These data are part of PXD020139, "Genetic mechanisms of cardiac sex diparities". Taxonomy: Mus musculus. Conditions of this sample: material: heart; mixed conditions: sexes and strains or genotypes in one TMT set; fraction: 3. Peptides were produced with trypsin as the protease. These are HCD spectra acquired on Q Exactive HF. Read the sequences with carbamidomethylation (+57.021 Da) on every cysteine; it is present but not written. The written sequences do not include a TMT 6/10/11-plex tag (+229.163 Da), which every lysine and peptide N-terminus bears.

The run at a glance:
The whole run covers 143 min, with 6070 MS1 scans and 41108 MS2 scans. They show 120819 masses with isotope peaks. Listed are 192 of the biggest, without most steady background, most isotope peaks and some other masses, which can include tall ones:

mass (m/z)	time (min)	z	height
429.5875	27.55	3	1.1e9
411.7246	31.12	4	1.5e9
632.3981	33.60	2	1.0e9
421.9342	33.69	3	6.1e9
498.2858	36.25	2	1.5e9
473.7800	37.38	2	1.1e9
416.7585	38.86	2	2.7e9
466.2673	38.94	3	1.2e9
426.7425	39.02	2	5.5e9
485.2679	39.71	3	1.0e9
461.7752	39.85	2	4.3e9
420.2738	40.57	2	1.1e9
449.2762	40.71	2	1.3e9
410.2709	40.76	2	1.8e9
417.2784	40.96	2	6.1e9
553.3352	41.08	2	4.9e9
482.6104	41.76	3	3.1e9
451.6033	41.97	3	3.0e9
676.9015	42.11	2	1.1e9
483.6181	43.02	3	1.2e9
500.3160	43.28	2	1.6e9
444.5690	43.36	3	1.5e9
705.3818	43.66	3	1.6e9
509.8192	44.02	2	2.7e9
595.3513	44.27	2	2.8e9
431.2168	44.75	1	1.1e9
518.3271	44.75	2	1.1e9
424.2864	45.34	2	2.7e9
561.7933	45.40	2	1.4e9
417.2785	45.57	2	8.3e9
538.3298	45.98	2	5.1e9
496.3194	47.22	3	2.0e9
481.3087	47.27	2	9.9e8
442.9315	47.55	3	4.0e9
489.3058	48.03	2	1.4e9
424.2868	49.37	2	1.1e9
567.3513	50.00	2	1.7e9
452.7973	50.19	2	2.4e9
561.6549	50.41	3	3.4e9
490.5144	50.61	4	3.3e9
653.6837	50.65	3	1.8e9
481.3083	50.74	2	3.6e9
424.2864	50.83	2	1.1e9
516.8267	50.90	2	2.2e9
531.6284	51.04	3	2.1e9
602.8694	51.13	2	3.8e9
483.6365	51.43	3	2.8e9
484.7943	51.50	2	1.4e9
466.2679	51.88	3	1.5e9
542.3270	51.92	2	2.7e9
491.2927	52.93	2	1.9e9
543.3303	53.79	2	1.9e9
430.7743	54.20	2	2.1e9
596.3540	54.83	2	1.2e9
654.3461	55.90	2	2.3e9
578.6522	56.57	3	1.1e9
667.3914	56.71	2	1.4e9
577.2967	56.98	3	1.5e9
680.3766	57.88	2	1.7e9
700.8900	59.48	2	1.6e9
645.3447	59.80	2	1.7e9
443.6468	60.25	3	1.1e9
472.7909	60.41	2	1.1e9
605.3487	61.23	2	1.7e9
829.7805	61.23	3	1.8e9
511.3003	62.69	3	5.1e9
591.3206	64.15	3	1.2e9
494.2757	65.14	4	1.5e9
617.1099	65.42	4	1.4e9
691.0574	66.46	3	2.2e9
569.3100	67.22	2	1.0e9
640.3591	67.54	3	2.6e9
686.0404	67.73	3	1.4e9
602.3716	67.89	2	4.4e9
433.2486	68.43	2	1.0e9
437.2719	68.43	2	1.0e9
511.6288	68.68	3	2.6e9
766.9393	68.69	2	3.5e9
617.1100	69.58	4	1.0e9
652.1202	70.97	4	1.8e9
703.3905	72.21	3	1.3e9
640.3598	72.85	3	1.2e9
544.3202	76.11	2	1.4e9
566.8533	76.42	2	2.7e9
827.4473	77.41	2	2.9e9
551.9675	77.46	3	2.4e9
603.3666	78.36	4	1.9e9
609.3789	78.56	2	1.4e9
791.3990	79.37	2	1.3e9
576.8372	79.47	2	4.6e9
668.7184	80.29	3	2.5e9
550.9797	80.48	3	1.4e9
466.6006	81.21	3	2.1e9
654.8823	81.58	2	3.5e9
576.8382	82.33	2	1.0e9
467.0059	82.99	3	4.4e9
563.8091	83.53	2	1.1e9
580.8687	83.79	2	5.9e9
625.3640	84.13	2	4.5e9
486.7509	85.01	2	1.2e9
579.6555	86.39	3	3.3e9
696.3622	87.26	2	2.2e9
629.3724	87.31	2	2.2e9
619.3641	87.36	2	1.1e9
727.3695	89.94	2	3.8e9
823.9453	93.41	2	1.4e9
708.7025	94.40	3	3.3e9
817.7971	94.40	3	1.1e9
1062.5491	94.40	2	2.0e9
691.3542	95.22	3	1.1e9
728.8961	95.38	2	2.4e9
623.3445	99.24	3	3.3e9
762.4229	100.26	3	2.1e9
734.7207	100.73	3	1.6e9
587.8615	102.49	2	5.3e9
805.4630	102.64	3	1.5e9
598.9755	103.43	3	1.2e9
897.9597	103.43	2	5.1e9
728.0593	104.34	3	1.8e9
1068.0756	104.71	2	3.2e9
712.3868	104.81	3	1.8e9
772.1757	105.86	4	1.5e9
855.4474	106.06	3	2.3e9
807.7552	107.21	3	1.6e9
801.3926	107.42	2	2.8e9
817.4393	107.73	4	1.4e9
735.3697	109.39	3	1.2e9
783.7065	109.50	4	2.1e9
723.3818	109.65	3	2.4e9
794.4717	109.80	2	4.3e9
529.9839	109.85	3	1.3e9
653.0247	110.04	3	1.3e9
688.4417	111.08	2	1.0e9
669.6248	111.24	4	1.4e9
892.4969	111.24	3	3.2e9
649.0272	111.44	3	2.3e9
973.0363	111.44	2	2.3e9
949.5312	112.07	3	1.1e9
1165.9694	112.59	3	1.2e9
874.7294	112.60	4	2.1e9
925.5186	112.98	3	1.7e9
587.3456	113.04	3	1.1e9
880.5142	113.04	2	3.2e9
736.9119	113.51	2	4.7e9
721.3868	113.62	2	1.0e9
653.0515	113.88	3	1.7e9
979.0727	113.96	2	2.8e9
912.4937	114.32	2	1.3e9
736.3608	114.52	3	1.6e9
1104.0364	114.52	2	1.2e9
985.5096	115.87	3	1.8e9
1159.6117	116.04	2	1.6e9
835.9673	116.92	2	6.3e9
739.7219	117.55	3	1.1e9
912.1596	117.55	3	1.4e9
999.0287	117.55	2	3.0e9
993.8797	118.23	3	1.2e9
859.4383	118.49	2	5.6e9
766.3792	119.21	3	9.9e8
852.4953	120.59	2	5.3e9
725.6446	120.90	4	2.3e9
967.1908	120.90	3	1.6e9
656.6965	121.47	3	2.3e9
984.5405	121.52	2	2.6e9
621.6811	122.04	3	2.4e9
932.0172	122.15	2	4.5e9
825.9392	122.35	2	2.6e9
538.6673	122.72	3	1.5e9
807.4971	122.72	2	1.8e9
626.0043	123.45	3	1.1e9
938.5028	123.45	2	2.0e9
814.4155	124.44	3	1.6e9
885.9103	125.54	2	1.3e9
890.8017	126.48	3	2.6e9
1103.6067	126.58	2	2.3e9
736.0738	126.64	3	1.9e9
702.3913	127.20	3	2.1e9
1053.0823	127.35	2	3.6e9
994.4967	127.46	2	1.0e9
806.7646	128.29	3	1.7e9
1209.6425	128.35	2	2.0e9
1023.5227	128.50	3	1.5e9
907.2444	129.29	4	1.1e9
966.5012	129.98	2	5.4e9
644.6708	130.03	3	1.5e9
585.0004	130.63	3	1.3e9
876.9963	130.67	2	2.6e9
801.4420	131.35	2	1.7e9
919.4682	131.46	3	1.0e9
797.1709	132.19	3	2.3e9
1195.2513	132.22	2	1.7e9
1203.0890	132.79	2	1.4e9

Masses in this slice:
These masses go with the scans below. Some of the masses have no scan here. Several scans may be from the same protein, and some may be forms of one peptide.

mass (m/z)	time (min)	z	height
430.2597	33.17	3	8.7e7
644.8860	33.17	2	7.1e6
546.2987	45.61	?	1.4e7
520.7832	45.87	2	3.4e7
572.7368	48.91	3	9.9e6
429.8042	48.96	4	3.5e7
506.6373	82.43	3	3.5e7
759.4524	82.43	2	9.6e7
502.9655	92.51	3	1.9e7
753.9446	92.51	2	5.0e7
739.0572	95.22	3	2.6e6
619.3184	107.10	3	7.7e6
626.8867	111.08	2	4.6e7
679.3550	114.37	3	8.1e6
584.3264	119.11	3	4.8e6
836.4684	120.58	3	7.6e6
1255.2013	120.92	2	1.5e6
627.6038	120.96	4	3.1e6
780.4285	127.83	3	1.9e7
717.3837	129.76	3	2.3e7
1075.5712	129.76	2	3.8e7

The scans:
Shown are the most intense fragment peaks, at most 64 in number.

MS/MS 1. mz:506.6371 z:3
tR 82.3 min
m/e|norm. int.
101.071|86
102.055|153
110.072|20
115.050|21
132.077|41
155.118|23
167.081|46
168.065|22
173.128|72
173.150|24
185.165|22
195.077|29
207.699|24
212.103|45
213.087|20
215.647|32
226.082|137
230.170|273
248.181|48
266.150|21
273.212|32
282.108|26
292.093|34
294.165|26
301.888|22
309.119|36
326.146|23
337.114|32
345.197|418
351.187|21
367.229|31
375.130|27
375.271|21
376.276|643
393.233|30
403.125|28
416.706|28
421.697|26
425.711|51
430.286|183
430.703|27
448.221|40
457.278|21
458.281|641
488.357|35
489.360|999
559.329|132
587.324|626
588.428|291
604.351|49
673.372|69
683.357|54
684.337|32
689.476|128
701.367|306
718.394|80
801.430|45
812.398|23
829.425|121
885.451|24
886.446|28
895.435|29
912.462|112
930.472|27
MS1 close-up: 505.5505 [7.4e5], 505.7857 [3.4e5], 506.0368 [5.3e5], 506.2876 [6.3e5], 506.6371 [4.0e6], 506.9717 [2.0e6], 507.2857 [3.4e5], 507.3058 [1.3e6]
Sequences that fit:
* DIENQTVLK | secure
Peak annotations:
  101.071 immonium Q
  102.055 immonium E
  230.170 intact tag
  345.197 b1
  376.276 y1
  430.286 a2
  458.281 b2
  489.360 y2
  559.329 a3
  587.324 b3
  588.428 y3
  673.372 a4
  683.357 b4-18
  684.337 b4-17
  689.476 y4
  701.367 b4
  801.430 a5
  812.398 b5-17
  829.425 b5
  912.462 b6-18
  930.472 b6

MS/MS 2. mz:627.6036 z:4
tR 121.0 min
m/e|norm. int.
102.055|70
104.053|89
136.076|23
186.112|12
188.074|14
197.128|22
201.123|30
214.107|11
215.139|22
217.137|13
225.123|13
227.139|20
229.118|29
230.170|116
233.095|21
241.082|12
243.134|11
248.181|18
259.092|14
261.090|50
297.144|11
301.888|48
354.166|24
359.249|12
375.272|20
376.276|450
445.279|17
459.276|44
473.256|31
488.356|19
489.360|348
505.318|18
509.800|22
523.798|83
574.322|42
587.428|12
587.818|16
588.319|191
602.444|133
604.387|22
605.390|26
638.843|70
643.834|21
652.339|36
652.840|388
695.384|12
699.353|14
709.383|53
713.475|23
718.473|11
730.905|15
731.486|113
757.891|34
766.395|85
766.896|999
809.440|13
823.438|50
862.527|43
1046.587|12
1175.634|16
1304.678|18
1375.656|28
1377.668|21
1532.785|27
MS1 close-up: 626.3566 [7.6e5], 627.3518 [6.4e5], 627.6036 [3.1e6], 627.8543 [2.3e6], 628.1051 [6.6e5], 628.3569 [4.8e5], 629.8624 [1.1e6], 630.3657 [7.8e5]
Sequences that fit:
* KGSGEEEEIDIMELLK | secure
Peak annotations:
  102.055 immonium E
  104.053 immonium M
  201.123 ID-28 internal
  215.139 EI-28 internal
  225.123 EI-18 internal
  229.118 ID internal
  230.170 intact tag
  233.095 ME-28 internal
  241.082 EE-18 internal
  243.134 EI internal
  259.092 EE internal
  261.090 ME internal
  359.249 y1-17
  376.276 y1
  459.276 b5^2
  489.360 y2
  523.798 b6^2
  587.428 b1
  588.319 b7^2
  602.444 y3
  643.834 b8-18^2
  652.840 b8^2
  709.383 b9^2
  713.475 b3-18
  731.486 b3
  757.891 b10-18^2
  766.896 b10^2
  823.438 b11^2
  862.527 y5
  1046.587 b6
  1175.634 b7
  1304.678 b8
  1532.785 b10

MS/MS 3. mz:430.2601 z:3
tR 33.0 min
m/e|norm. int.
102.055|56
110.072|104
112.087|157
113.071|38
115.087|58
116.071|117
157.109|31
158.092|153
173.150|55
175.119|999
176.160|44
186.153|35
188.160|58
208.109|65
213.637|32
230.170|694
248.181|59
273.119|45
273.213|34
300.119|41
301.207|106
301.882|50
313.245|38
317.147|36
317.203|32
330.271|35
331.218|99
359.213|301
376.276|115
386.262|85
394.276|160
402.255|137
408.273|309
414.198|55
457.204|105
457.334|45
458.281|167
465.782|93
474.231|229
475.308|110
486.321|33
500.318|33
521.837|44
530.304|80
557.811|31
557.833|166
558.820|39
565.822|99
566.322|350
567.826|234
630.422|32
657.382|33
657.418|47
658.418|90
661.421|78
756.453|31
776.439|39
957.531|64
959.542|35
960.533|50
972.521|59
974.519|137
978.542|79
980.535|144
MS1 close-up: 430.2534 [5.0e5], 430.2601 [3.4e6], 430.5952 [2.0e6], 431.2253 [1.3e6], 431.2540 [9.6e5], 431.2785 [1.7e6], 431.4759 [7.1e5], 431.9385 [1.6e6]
Sequences that fit:
* EVKPSDR | secure
Peak annotations:
  102.055 immonium E
  112.087 immonium R-17
  157.109 y1-18
  158.092 y1-17
  175.119 y1
  230.170 intact tag
  273.119 y2-17
  300.119 PSD internal
  331.218 a1
  359.213 b1
  408.273 b3^2
  457.204 y4-17
  458.281 b2
  465.782 y6^2
  474.231 y4
  500.318 b5^2
  557.833 b6^2

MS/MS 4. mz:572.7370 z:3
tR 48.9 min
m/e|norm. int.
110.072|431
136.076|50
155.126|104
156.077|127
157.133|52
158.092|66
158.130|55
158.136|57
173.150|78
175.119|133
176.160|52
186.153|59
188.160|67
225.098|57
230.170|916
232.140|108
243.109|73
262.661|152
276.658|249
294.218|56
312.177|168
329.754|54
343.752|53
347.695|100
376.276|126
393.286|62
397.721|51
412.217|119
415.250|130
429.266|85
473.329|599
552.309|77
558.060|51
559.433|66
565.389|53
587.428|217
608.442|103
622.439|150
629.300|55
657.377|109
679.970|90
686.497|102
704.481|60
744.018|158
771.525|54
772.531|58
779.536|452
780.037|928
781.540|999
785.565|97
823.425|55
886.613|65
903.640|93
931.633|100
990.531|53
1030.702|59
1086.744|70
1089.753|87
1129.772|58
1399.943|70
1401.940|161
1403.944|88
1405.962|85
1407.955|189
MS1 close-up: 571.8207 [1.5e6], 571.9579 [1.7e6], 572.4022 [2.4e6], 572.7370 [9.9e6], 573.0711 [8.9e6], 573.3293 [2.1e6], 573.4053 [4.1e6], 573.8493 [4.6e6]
Sequences that fit:
* KVVTKPK | secure
Peak annotations:
  230.170 intact tag
  294.218 b1^2
  343.752 b2^2
  376.276 y1
  393.286 b3^2
  473.329 y2
  559.433 a1
  565.389 y6^2
  587.428 b1
  622.439 b5^2
  686.497 b2
  785.565 b3
  886.613 b4
  931.633 y4
  1030.702 y5
  1129.772 y6

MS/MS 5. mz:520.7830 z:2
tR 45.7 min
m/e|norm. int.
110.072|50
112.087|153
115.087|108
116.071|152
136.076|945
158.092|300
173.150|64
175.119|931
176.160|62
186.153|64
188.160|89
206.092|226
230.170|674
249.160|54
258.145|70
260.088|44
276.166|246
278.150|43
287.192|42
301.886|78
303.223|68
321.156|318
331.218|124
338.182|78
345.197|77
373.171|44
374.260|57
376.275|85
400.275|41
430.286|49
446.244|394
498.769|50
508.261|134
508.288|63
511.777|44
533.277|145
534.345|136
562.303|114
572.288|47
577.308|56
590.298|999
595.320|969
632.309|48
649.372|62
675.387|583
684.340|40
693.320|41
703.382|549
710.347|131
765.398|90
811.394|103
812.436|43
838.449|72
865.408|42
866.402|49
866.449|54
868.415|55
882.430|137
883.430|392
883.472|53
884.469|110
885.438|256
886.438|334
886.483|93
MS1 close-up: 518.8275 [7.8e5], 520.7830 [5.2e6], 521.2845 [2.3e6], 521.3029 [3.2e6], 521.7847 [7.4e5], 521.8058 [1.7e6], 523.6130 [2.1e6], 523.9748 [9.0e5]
Sequences that fit:
* TDSGLYR | secure
Peak annotations:
  112.087 immonium R-17
  136.076 immonium Y
  158.092 y1-17
  175.119 y1
  230.170 intact tag
  258.145 SGL internal
  260.088 DSG internal
  303.223 a1
  321.156 y2-17
  331.218 b1
  338.182 y2
  373.171 DSGL internal
  446.244 b2
  508.288 y4
  511.777 precursor-18^2
  533.277 b3
  562.303 a4
  572.288 b4-18
  577.308 y5-18
  590.298 b4
  595.320 y5
  675.387 a5
  693.320 y6-17
  703.382 b5
  710.347 y6
  838.449 a6
  866.449 b6

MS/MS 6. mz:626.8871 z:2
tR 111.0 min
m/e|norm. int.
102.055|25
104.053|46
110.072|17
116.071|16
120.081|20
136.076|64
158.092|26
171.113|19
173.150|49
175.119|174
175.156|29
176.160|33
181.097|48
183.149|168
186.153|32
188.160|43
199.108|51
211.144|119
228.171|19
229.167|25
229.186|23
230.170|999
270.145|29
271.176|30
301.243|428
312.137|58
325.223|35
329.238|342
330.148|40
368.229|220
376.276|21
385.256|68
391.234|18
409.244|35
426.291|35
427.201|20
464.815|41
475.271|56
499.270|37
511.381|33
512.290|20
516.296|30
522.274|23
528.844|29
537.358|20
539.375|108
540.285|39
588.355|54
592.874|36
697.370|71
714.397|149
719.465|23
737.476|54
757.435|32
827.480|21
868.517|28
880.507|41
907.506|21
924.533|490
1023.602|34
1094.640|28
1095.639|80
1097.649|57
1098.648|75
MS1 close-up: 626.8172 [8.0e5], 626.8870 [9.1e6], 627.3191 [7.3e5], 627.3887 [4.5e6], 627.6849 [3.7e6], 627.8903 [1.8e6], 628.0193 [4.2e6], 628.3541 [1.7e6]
Sequences that fit:
* VPIPTMPIR | secure
Peak annotations:
  104.053 immonium M
  158.092 y1-17
  171.113 PT-28 internal
  175.119 y1
  181.097 PT-18 internal
  183.149 PI-28 internal
  199.108 PT internal
  211.144 PI internal
  230.170 intact tag
  271.176 y2-17
  301.243 a1
  312.137 PTM-18 internal
  329.238 b1
  330.148 PTM internal
  368.229 y3-17
  385.256 y3
  409.244 PIPT internal
  426.291 b2
  427.201 PTMP internal
  499.270 y4-17
  511.381 a3
  516.296 y4
  539.375 b3
  540.285 PIPTM internal
  697.370 y6-17
  714.397 y6
  719.465 b5-18
  737.476 b5
  827.480 y7
  868.517 b6
  907.506 y8-17
  924.533 y8

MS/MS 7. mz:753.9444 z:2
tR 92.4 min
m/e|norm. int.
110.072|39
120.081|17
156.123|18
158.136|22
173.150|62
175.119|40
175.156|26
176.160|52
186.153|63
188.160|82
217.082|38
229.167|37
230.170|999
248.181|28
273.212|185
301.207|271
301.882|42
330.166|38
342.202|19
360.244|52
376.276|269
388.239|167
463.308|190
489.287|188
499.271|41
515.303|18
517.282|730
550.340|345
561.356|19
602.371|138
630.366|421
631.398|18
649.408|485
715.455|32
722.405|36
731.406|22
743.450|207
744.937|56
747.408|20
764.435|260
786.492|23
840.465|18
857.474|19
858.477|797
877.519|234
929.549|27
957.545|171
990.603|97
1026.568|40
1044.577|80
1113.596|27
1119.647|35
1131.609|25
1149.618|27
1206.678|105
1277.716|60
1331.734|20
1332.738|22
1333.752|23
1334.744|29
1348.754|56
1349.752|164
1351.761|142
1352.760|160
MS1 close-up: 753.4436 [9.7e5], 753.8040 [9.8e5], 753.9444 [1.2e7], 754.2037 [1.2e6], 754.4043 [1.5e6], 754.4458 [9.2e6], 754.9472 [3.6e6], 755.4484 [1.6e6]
Sequences that fit:
* ASEIIDVSSK | secure
Peak annotations:
  217.082 SE internal
  230.170 intact tag
  273.212 a1
  301.207 b1
  330.166 SEI internal
  342.202 IID internal
  360.244 a2
  376.276 y1
  388.239 b2
  463.308 y2
  489.287 a3
  499.271 b3-18
  517.282 b3
  550.340 y3
  602.371 a4
  630.366 b4
  631.398 y4-18
  649.408 y4
  715.455 a5
  743.450 b5
  744.937 precursor-18^2
  747.408 y5-17
  764.435 y5
  840.465 b6-18
  858.477 b6
  877.519 y6
  929.549 a7
  957.545 b7
  990.603 y7
  1026.568 b8-18
  1044.577 b8
  1113.596 b9-18
  1119.647 y8
  1131.609 b9
  1206.678 y9

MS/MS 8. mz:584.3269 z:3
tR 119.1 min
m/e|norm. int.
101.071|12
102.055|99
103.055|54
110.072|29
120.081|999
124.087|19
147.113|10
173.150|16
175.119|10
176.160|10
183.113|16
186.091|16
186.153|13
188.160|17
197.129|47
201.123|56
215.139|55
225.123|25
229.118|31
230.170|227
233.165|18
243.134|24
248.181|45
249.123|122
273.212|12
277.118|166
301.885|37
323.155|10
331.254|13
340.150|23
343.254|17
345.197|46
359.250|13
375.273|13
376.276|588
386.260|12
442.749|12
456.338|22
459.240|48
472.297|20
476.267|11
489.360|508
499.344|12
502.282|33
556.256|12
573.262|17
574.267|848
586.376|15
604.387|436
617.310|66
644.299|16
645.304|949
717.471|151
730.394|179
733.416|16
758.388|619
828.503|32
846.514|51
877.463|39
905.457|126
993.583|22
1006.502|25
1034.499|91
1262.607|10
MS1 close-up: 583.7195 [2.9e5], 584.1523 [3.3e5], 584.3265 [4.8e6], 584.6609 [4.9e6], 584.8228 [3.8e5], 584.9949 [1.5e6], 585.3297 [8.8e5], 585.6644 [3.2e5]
Sequences that fit:
* DNDAIFEIDIK | secure
Peak annotations:
  102.055 immonium E
  120.081 immonium F
  201.123 ID-28 internal
  215.139 EI-28 internal
  225.123 EI-18 internal
  229.118 ID internal
  230.170 intact tag
  243.134 EI internal
  249.123 FE-28 internal
  277.118 FE internal
  345.197 b1
  359.250 y1-17
  376.276 y1
  459.240 b2
  489.360 y2
  556.256 b3-18
  574.267 b3
  586.376 y3-18
  604.387 y3
  617.310 a4
  645.304 b4
  717.471 y4
  730.394 a5
  758.388 b5
  828.503 y5-18
  846.514 y5
  877.463 a6
  905.457 b6
  993.583 y6
  1006.502 a7
  1034.499 b7
  1262.607 b9

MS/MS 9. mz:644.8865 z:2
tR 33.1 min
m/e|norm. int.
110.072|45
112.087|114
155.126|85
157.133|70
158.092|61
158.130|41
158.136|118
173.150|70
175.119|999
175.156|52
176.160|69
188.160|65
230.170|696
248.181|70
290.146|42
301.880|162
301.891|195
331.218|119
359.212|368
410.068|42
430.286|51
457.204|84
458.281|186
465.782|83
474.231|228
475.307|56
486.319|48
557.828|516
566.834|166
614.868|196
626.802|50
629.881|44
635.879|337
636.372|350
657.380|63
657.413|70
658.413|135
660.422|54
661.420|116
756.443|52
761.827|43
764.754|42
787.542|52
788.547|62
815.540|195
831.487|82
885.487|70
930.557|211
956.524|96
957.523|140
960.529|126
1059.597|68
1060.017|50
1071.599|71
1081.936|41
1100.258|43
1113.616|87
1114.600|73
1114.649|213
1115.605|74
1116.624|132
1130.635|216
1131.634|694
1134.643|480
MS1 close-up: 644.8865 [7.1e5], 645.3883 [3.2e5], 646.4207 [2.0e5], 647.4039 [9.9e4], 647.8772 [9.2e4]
Same neutral mass as scan 3, at another charge and at about the same time. The peaks in common include scan 3's b1, b2, b6^2, y1, y4 and y6^2.
Sequences that fit:
* EVKPSDR | probable
Peak annotations:
  112.087 immonium R-17
  158.092 y1-17
  175.119 y1
  230.170 intact tag
  290.146 y2
  331.218 a1
  359.212 b1
  430.286 a2
  457.204 y4-17
  458.281 b2
  465.782 y6^2
  474.231 y4
  557.828 b6^2
  635.879 precursor-18^2
  636.372 precursor-17^2
  657.380 KPSD internal
  787.542 a3
  815.540 b3
  831.487 y5
  930.557 y6
  1114.649 b6

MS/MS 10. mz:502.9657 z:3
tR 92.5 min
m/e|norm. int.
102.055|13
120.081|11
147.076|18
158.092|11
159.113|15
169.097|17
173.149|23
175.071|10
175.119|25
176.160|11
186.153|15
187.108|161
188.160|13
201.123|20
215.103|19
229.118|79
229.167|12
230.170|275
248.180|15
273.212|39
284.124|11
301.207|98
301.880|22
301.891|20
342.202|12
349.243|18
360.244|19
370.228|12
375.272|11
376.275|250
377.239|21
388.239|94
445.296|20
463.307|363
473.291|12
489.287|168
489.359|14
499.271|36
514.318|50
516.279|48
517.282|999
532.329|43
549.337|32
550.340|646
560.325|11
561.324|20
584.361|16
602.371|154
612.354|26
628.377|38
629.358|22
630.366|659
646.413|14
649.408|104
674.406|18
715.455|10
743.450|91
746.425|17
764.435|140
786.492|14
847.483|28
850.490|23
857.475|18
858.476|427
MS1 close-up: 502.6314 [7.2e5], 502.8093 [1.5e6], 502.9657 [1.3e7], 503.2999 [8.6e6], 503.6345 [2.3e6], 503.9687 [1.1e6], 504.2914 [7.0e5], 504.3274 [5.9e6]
The same neutral mass as scan 7, at another charge and at about the same time. Recurring here: scan 7's b4, b5, b6, y1, y2, y3, y4 and y5.
Sequences that fit:
* ASEIIDVSSK | secure
Peak annotations:
  102.055 immonium E
  147.076 SS-28 internal
  159.113 VS-28 internal
  169.097 VS-18 internal
  175.071 SS internal
  187.108 VS internal
  201.123 ID-28 internal
  215.103 DV internal
  229.118 ID internal
  230.170 intact tag
  273.212 a1
  301.207 b1
  342.202 IID internal
  360.244 a2
  370.228 b2-18
  376.275 y1
  388.239 b2
  445.296 y2-18
  463.307 y2
  489.287 a3
  499.271 b3-18
  517.282 b3
  532.329 y3-18
  550.340 y3
  560.325 y8^2
  602.371 a4
  612.354 b4-18
  630.366 b4
  649.408 y4
  715.455 a5
  743.450 b5
  746.425 y5-18
  764.435 y5
  858.476 b6

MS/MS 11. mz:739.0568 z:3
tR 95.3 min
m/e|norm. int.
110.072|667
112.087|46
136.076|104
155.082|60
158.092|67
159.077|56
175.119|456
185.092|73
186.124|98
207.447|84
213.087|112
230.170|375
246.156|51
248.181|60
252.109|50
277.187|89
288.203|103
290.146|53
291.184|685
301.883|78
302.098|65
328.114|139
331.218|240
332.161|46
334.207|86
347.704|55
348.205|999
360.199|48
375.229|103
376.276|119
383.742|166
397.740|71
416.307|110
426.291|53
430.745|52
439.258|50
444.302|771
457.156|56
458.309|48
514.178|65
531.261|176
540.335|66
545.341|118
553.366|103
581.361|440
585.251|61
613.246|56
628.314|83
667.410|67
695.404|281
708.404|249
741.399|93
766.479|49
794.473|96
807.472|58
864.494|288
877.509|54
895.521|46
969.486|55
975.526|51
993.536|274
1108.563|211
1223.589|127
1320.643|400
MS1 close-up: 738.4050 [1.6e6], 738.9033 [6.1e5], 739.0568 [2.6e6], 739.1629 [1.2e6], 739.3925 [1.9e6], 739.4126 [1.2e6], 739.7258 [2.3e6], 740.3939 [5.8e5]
Sequences that fit:
* TIHNVTPDDEGVYSVIAR | secure
Peak annotations:
  110.072 immonium H
  112.087 immonium R-17
  136.076 immonium Y
  158.092 y1-17
  175.119 y1
  185.092 PD-28 internal
  213.087 PD internal
  230.170 intact tag
  246.156 y2
  252.109 HN internal
  291.184 b3^2
  302.098 DEG internal
  328.114 PDD internal
  331.218 b1
  348.205 b4^2
  397.740 b5^2
  416.307 a2
  426.291 b2-18
  439.258 b6-18^2
  444.302 b2
  457.156 PDDE internal
  458.309 y4
  514.178 PDDEG internal
  545.341 y5
  553.366 a3
  581.361 b3
  613.246 PDDEGV internal
  667.410 a4
  695.404 b4
  708.404 y6
  766.479 a5
  794.473 b5
  807.472 y7
  864.494 y8
  877.509 b6-18
  895.521 b6
  975.526 y9-18
  993.536 y9
  1108.563 y10
  1223.589 y11
  1320.643 y12

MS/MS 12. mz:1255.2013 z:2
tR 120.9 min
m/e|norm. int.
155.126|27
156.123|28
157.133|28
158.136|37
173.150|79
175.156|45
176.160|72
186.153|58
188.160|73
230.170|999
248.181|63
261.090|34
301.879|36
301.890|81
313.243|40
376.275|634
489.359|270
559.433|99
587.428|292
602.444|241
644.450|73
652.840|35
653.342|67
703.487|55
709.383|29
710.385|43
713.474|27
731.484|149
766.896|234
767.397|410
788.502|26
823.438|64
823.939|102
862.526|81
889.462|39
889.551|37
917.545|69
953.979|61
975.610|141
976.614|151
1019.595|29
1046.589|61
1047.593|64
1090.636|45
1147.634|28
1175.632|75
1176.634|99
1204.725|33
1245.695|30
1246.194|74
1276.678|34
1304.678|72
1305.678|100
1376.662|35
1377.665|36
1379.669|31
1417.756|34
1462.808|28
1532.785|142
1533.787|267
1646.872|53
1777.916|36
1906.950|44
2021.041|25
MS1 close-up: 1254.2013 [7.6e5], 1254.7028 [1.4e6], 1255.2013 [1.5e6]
Sequences that fit:
* KGSGEEEEIDIMELLK via the M+2 peak | secure
Peak annotations:
  230.170 intact tag
  261.090 ME internal
  376.275 y1
  489.359 y2
  559.433 a1
  587.428 b1
  602.444 y3
  644.450 b2
  652.840 b8^2
  653.342 b8^2 iso1
  703.487 a3
  709.383 b9^2
  713.474 b3-18
  731.484 b3
  766.896 b10^2
  767.397 b10^2 iso1
  788.502 b4
  823.438 b11^2
  823.939 b11^2 iso1
  862.526 y5
  889.551 a5
  917.545 b5
  975.610 y6
  976.614 y6 iso1
  1046.589 b6
  1047.593 b6 iso1
  1090.636 y7
  1147.634 a7
  1175.632 b7
  1176.634 b7 iso1
  1245.695 precursor-17^2
  1246.194 precursor-17^2 iso1
  1276.678 a8
  1304.678 b8
  1305.678 b8 iso1
  1417.756 b9
  1532.785 b10
  1533.787 b10 iso1

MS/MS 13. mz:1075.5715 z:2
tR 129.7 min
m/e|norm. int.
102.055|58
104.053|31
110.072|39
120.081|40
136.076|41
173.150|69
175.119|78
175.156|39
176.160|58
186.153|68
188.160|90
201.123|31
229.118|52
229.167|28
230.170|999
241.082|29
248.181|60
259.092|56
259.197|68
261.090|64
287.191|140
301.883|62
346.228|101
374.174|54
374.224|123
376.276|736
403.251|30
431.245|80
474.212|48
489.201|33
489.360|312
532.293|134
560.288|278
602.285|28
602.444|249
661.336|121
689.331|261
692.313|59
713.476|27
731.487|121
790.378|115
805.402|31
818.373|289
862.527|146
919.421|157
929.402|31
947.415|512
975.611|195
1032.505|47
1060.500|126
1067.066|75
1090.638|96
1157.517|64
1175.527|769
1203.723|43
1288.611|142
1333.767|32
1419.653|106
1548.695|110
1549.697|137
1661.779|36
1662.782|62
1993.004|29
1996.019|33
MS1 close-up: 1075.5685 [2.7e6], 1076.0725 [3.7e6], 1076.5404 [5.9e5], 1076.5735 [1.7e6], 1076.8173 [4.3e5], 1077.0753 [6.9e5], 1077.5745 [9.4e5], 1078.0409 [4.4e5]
Against scan 2, this peptide measures about 357.26 Da lighter. Shared peaks include that scan's y1, y2, y3 and y5. Moved by the same mass: that scan's b3 to 374.224 (b2 here), b6 to 689.331 (b5 here), b7 to 818.373 (b6 here), b8 to 947.415 (b7 here), b10 to 1175.527 (b9 here).
Sequences that fit:
* GSGEEEEIDIMELLK | secure
Peak annotations:
  102.055 immonium E
  104.053 immonium M
  201.123 ID-28 internal
  229.118 ID internal
  230.170 intact tag
  241.082 EE-18 internal
  259.092 EE internal
  259.197 a1
  261.090 ME internal
  287.191 b1
  346.228 a2
  374.174 IME internal
  374.224 b2
  376.276 y1
  403.251 a3
  431.245 b3
  489.201 DIME internal
  489.360 y2
  532.293 a4
  560.288 b4
  602.444 y3
  661.336 a5
  689.331 b5
  713.476 y4-18
  731.487 y4
  790.378 a6
  818.373 b6
  862.527 y5
  919.421 a7
  929.402 b7-18
  947.415 b7
  975.611 y6
  1032.505 a8
  1060.500 b8
  1090.638 y7
  1157.517 b9-18
  1175.527 b9
  1203.723 y8
  1288.611 b10
  1419.653 b11
  1548.695 b12
  1549.697 b12 iso1
  1661.779 b13
  1662.782 b13 iso1

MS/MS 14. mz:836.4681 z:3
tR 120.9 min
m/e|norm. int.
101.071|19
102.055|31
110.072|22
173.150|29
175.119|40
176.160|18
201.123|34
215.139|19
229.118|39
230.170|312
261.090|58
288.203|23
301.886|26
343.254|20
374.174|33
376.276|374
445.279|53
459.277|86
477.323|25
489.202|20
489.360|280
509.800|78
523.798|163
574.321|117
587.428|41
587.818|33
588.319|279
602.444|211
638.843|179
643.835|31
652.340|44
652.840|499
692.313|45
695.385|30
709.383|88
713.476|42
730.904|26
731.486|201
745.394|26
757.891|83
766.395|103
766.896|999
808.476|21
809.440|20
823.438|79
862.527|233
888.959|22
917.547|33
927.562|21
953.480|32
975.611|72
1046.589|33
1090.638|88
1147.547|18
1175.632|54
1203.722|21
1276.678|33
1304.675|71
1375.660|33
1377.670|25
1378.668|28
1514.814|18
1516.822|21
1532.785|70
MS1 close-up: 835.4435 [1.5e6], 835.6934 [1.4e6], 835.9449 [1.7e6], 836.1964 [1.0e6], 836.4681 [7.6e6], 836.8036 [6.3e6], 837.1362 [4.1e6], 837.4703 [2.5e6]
The same neutral mass as scan 2, at another charge and at about the same time. Shared peaks include that scan's b9^2, b10, b10^2, b11^2, y1, y2, y3 and y5.
Sequences that fit:
* KGSGEEEEIDIMELLK | secure
Peak annotations:
  102.055 immonium E
  201.123 ID-28 internal
  229.118 ID internal
  230.170 intact tag
  261.090 ME internal
  374.174 IME internal
  376.276 y1
  459.277 b5^2
  489.202 DIME internal
  489.360 y2
  523.798 b6^2
  587.428 b1
  588.319 b7^2
  602.444 y3
  643.835 b8-18^2
  652.840 b8^2
  709.383 b9^2
  713.476 b3-18
  731.486 b3
  757.891 b10-18^2
  766.896 b10^2
  823.438 b11^2
  862.527 y5
  888.959 b12^2
  917.547 b5
  953.480 b13^2
  975.611 y6
  1046.589 b6
  1090.638 y7
  1175.632 b7
  1203.722 y8
  1276.678 a8
  1304.675 b8
  1532.785 b10

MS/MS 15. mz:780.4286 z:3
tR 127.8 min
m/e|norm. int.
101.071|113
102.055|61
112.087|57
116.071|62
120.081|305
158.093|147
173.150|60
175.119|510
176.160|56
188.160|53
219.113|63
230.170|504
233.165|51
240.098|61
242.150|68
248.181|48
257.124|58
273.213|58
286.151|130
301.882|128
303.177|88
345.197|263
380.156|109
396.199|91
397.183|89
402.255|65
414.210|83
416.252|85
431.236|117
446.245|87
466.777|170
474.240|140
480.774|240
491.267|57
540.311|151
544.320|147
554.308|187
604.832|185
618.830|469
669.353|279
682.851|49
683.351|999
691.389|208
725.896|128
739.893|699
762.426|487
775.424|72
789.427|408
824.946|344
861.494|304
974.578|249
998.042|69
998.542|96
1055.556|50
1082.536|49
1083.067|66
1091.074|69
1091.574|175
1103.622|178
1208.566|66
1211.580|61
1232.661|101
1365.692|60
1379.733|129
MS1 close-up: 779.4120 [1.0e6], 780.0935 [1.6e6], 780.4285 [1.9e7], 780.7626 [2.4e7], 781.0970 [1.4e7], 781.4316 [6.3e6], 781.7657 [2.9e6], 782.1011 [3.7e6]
Sequences that fit:
* DEKEFEELVAFIQQR | secure
Peak annotations:
  101.071 immonium Q
  102.055 immonium E
  112.087 immonium R-17
  120.081 immonium F
  158.093 y1-17
  175.119 y1
  219.113 AF internal
  230.170 intact tag
  242.150 IQ internal
  257.124 QQ internal
  286.151 y2-17
  303.177 y2
  345.197 b1
  414.210 y3-17
  416.252 b3^2
  431.236 y3
  446.245 a2
  474.240 b2
  480.774 b4^2
  544.320 y4
  554.308 b5^2
  618.830 b6^2
  683.351 b7^2
  691.389 y5
  739.893 b8^2
  762.426 y6
  789.427 b9^2
  824.946 b10^2
  861.494 y7
  974.578 y8
  998.042 y14^2
  998.542 y14^2 iso1
  1103.622 y9
  1232.661 y10
  1365.692 b7
  1379.733 y11

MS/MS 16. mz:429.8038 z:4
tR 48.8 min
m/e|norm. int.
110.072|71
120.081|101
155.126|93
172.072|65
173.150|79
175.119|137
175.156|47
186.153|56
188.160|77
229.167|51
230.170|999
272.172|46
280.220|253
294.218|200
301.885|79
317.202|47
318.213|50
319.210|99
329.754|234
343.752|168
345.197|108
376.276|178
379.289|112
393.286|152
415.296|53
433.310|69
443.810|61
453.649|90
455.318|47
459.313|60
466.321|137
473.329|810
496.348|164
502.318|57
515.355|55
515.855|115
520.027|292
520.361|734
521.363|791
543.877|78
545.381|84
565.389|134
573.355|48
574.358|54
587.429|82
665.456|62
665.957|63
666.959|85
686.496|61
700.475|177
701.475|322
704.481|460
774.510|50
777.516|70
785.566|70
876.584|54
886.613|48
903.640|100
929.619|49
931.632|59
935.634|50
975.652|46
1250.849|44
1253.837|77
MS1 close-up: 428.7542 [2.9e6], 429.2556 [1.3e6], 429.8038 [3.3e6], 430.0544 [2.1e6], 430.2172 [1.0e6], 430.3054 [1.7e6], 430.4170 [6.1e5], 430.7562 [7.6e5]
Same neutral mass as scan 4, in a different charge state and at about the same time. Shared peaks include scan 4's b2^2, b3, b3^2, b4, y1, y2, y4 and y6^2.
Sequences that fit:
* KVVTKPK | secure
Peak annotations:
  230.170 intact tag
  294.218 b1^2
  343.752 b2^2
  376.276 y1
  393.286 b3^2
  415.296 b5^3
  443.810 b4^2
  455.318 y2-18
  466.321 y4^2
  473.329 y2
  515.855 y5^2
  565.389 y6^2
  587.429 b1
  686.496 b2
  785.566 b3
  886.613 b4
  931.632 y4

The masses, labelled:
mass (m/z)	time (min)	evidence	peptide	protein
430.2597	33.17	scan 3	EVKPSDR	Ttn
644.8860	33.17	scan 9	EVKPSDR	Ttn
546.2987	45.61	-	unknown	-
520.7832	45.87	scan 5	TDSGLYR	Ttn (or a close relative)
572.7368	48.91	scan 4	KVVTKPK	Ttn
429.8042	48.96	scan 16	KVVTKPK	Ttn
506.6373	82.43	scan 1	DIENQTVLK	Ttn
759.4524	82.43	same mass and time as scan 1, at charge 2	DIENQTVLK	Ttn
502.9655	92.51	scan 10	ASEIIDVSSK	Ttn
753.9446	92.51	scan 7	ASEIIDVSSK	Ttn
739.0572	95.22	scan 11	TIHNVTPDDEGVYSVIAR	Ttn
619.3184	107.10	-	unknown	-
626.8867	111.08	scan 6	VPIPTMPIR	Ttn
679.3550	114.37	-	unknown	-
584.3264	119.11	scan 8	DNDAIFEIDIK	Ttn
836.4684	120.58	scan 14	KGSGEEEEIDIMELLK	Ttn
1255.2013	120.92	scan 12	KGSGEEEEIDIMELLK via the M+2 peak	Ttn
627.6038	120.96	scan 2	KGSGEEEEIDIMELLK	Ttn
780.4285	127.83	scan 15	DEKEFEELVAFIQQR	Ttn
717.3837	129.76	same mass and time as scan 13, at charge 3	GSGEEEEIDIMELLK	Ttn
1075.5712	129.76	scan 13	GSGEEEEIDIMELLK	Ttn

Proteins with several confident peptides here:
- Scans 1, 2, 3, 4, 5, 6, 7, 8, 9, 10, 11, 12, 13, 14, 15 and 16: 11 peptides of Titin (Ttn, A2ASS6). These scans cover residues 9273-9279, 9408-9414, 9457-9472, 9523-9537, 9549-9568, 9779-9796, 9830-9838, 9883-9889 and 9912-9921 of its 35213 residues. 1 of the peptides could also come from a close relative.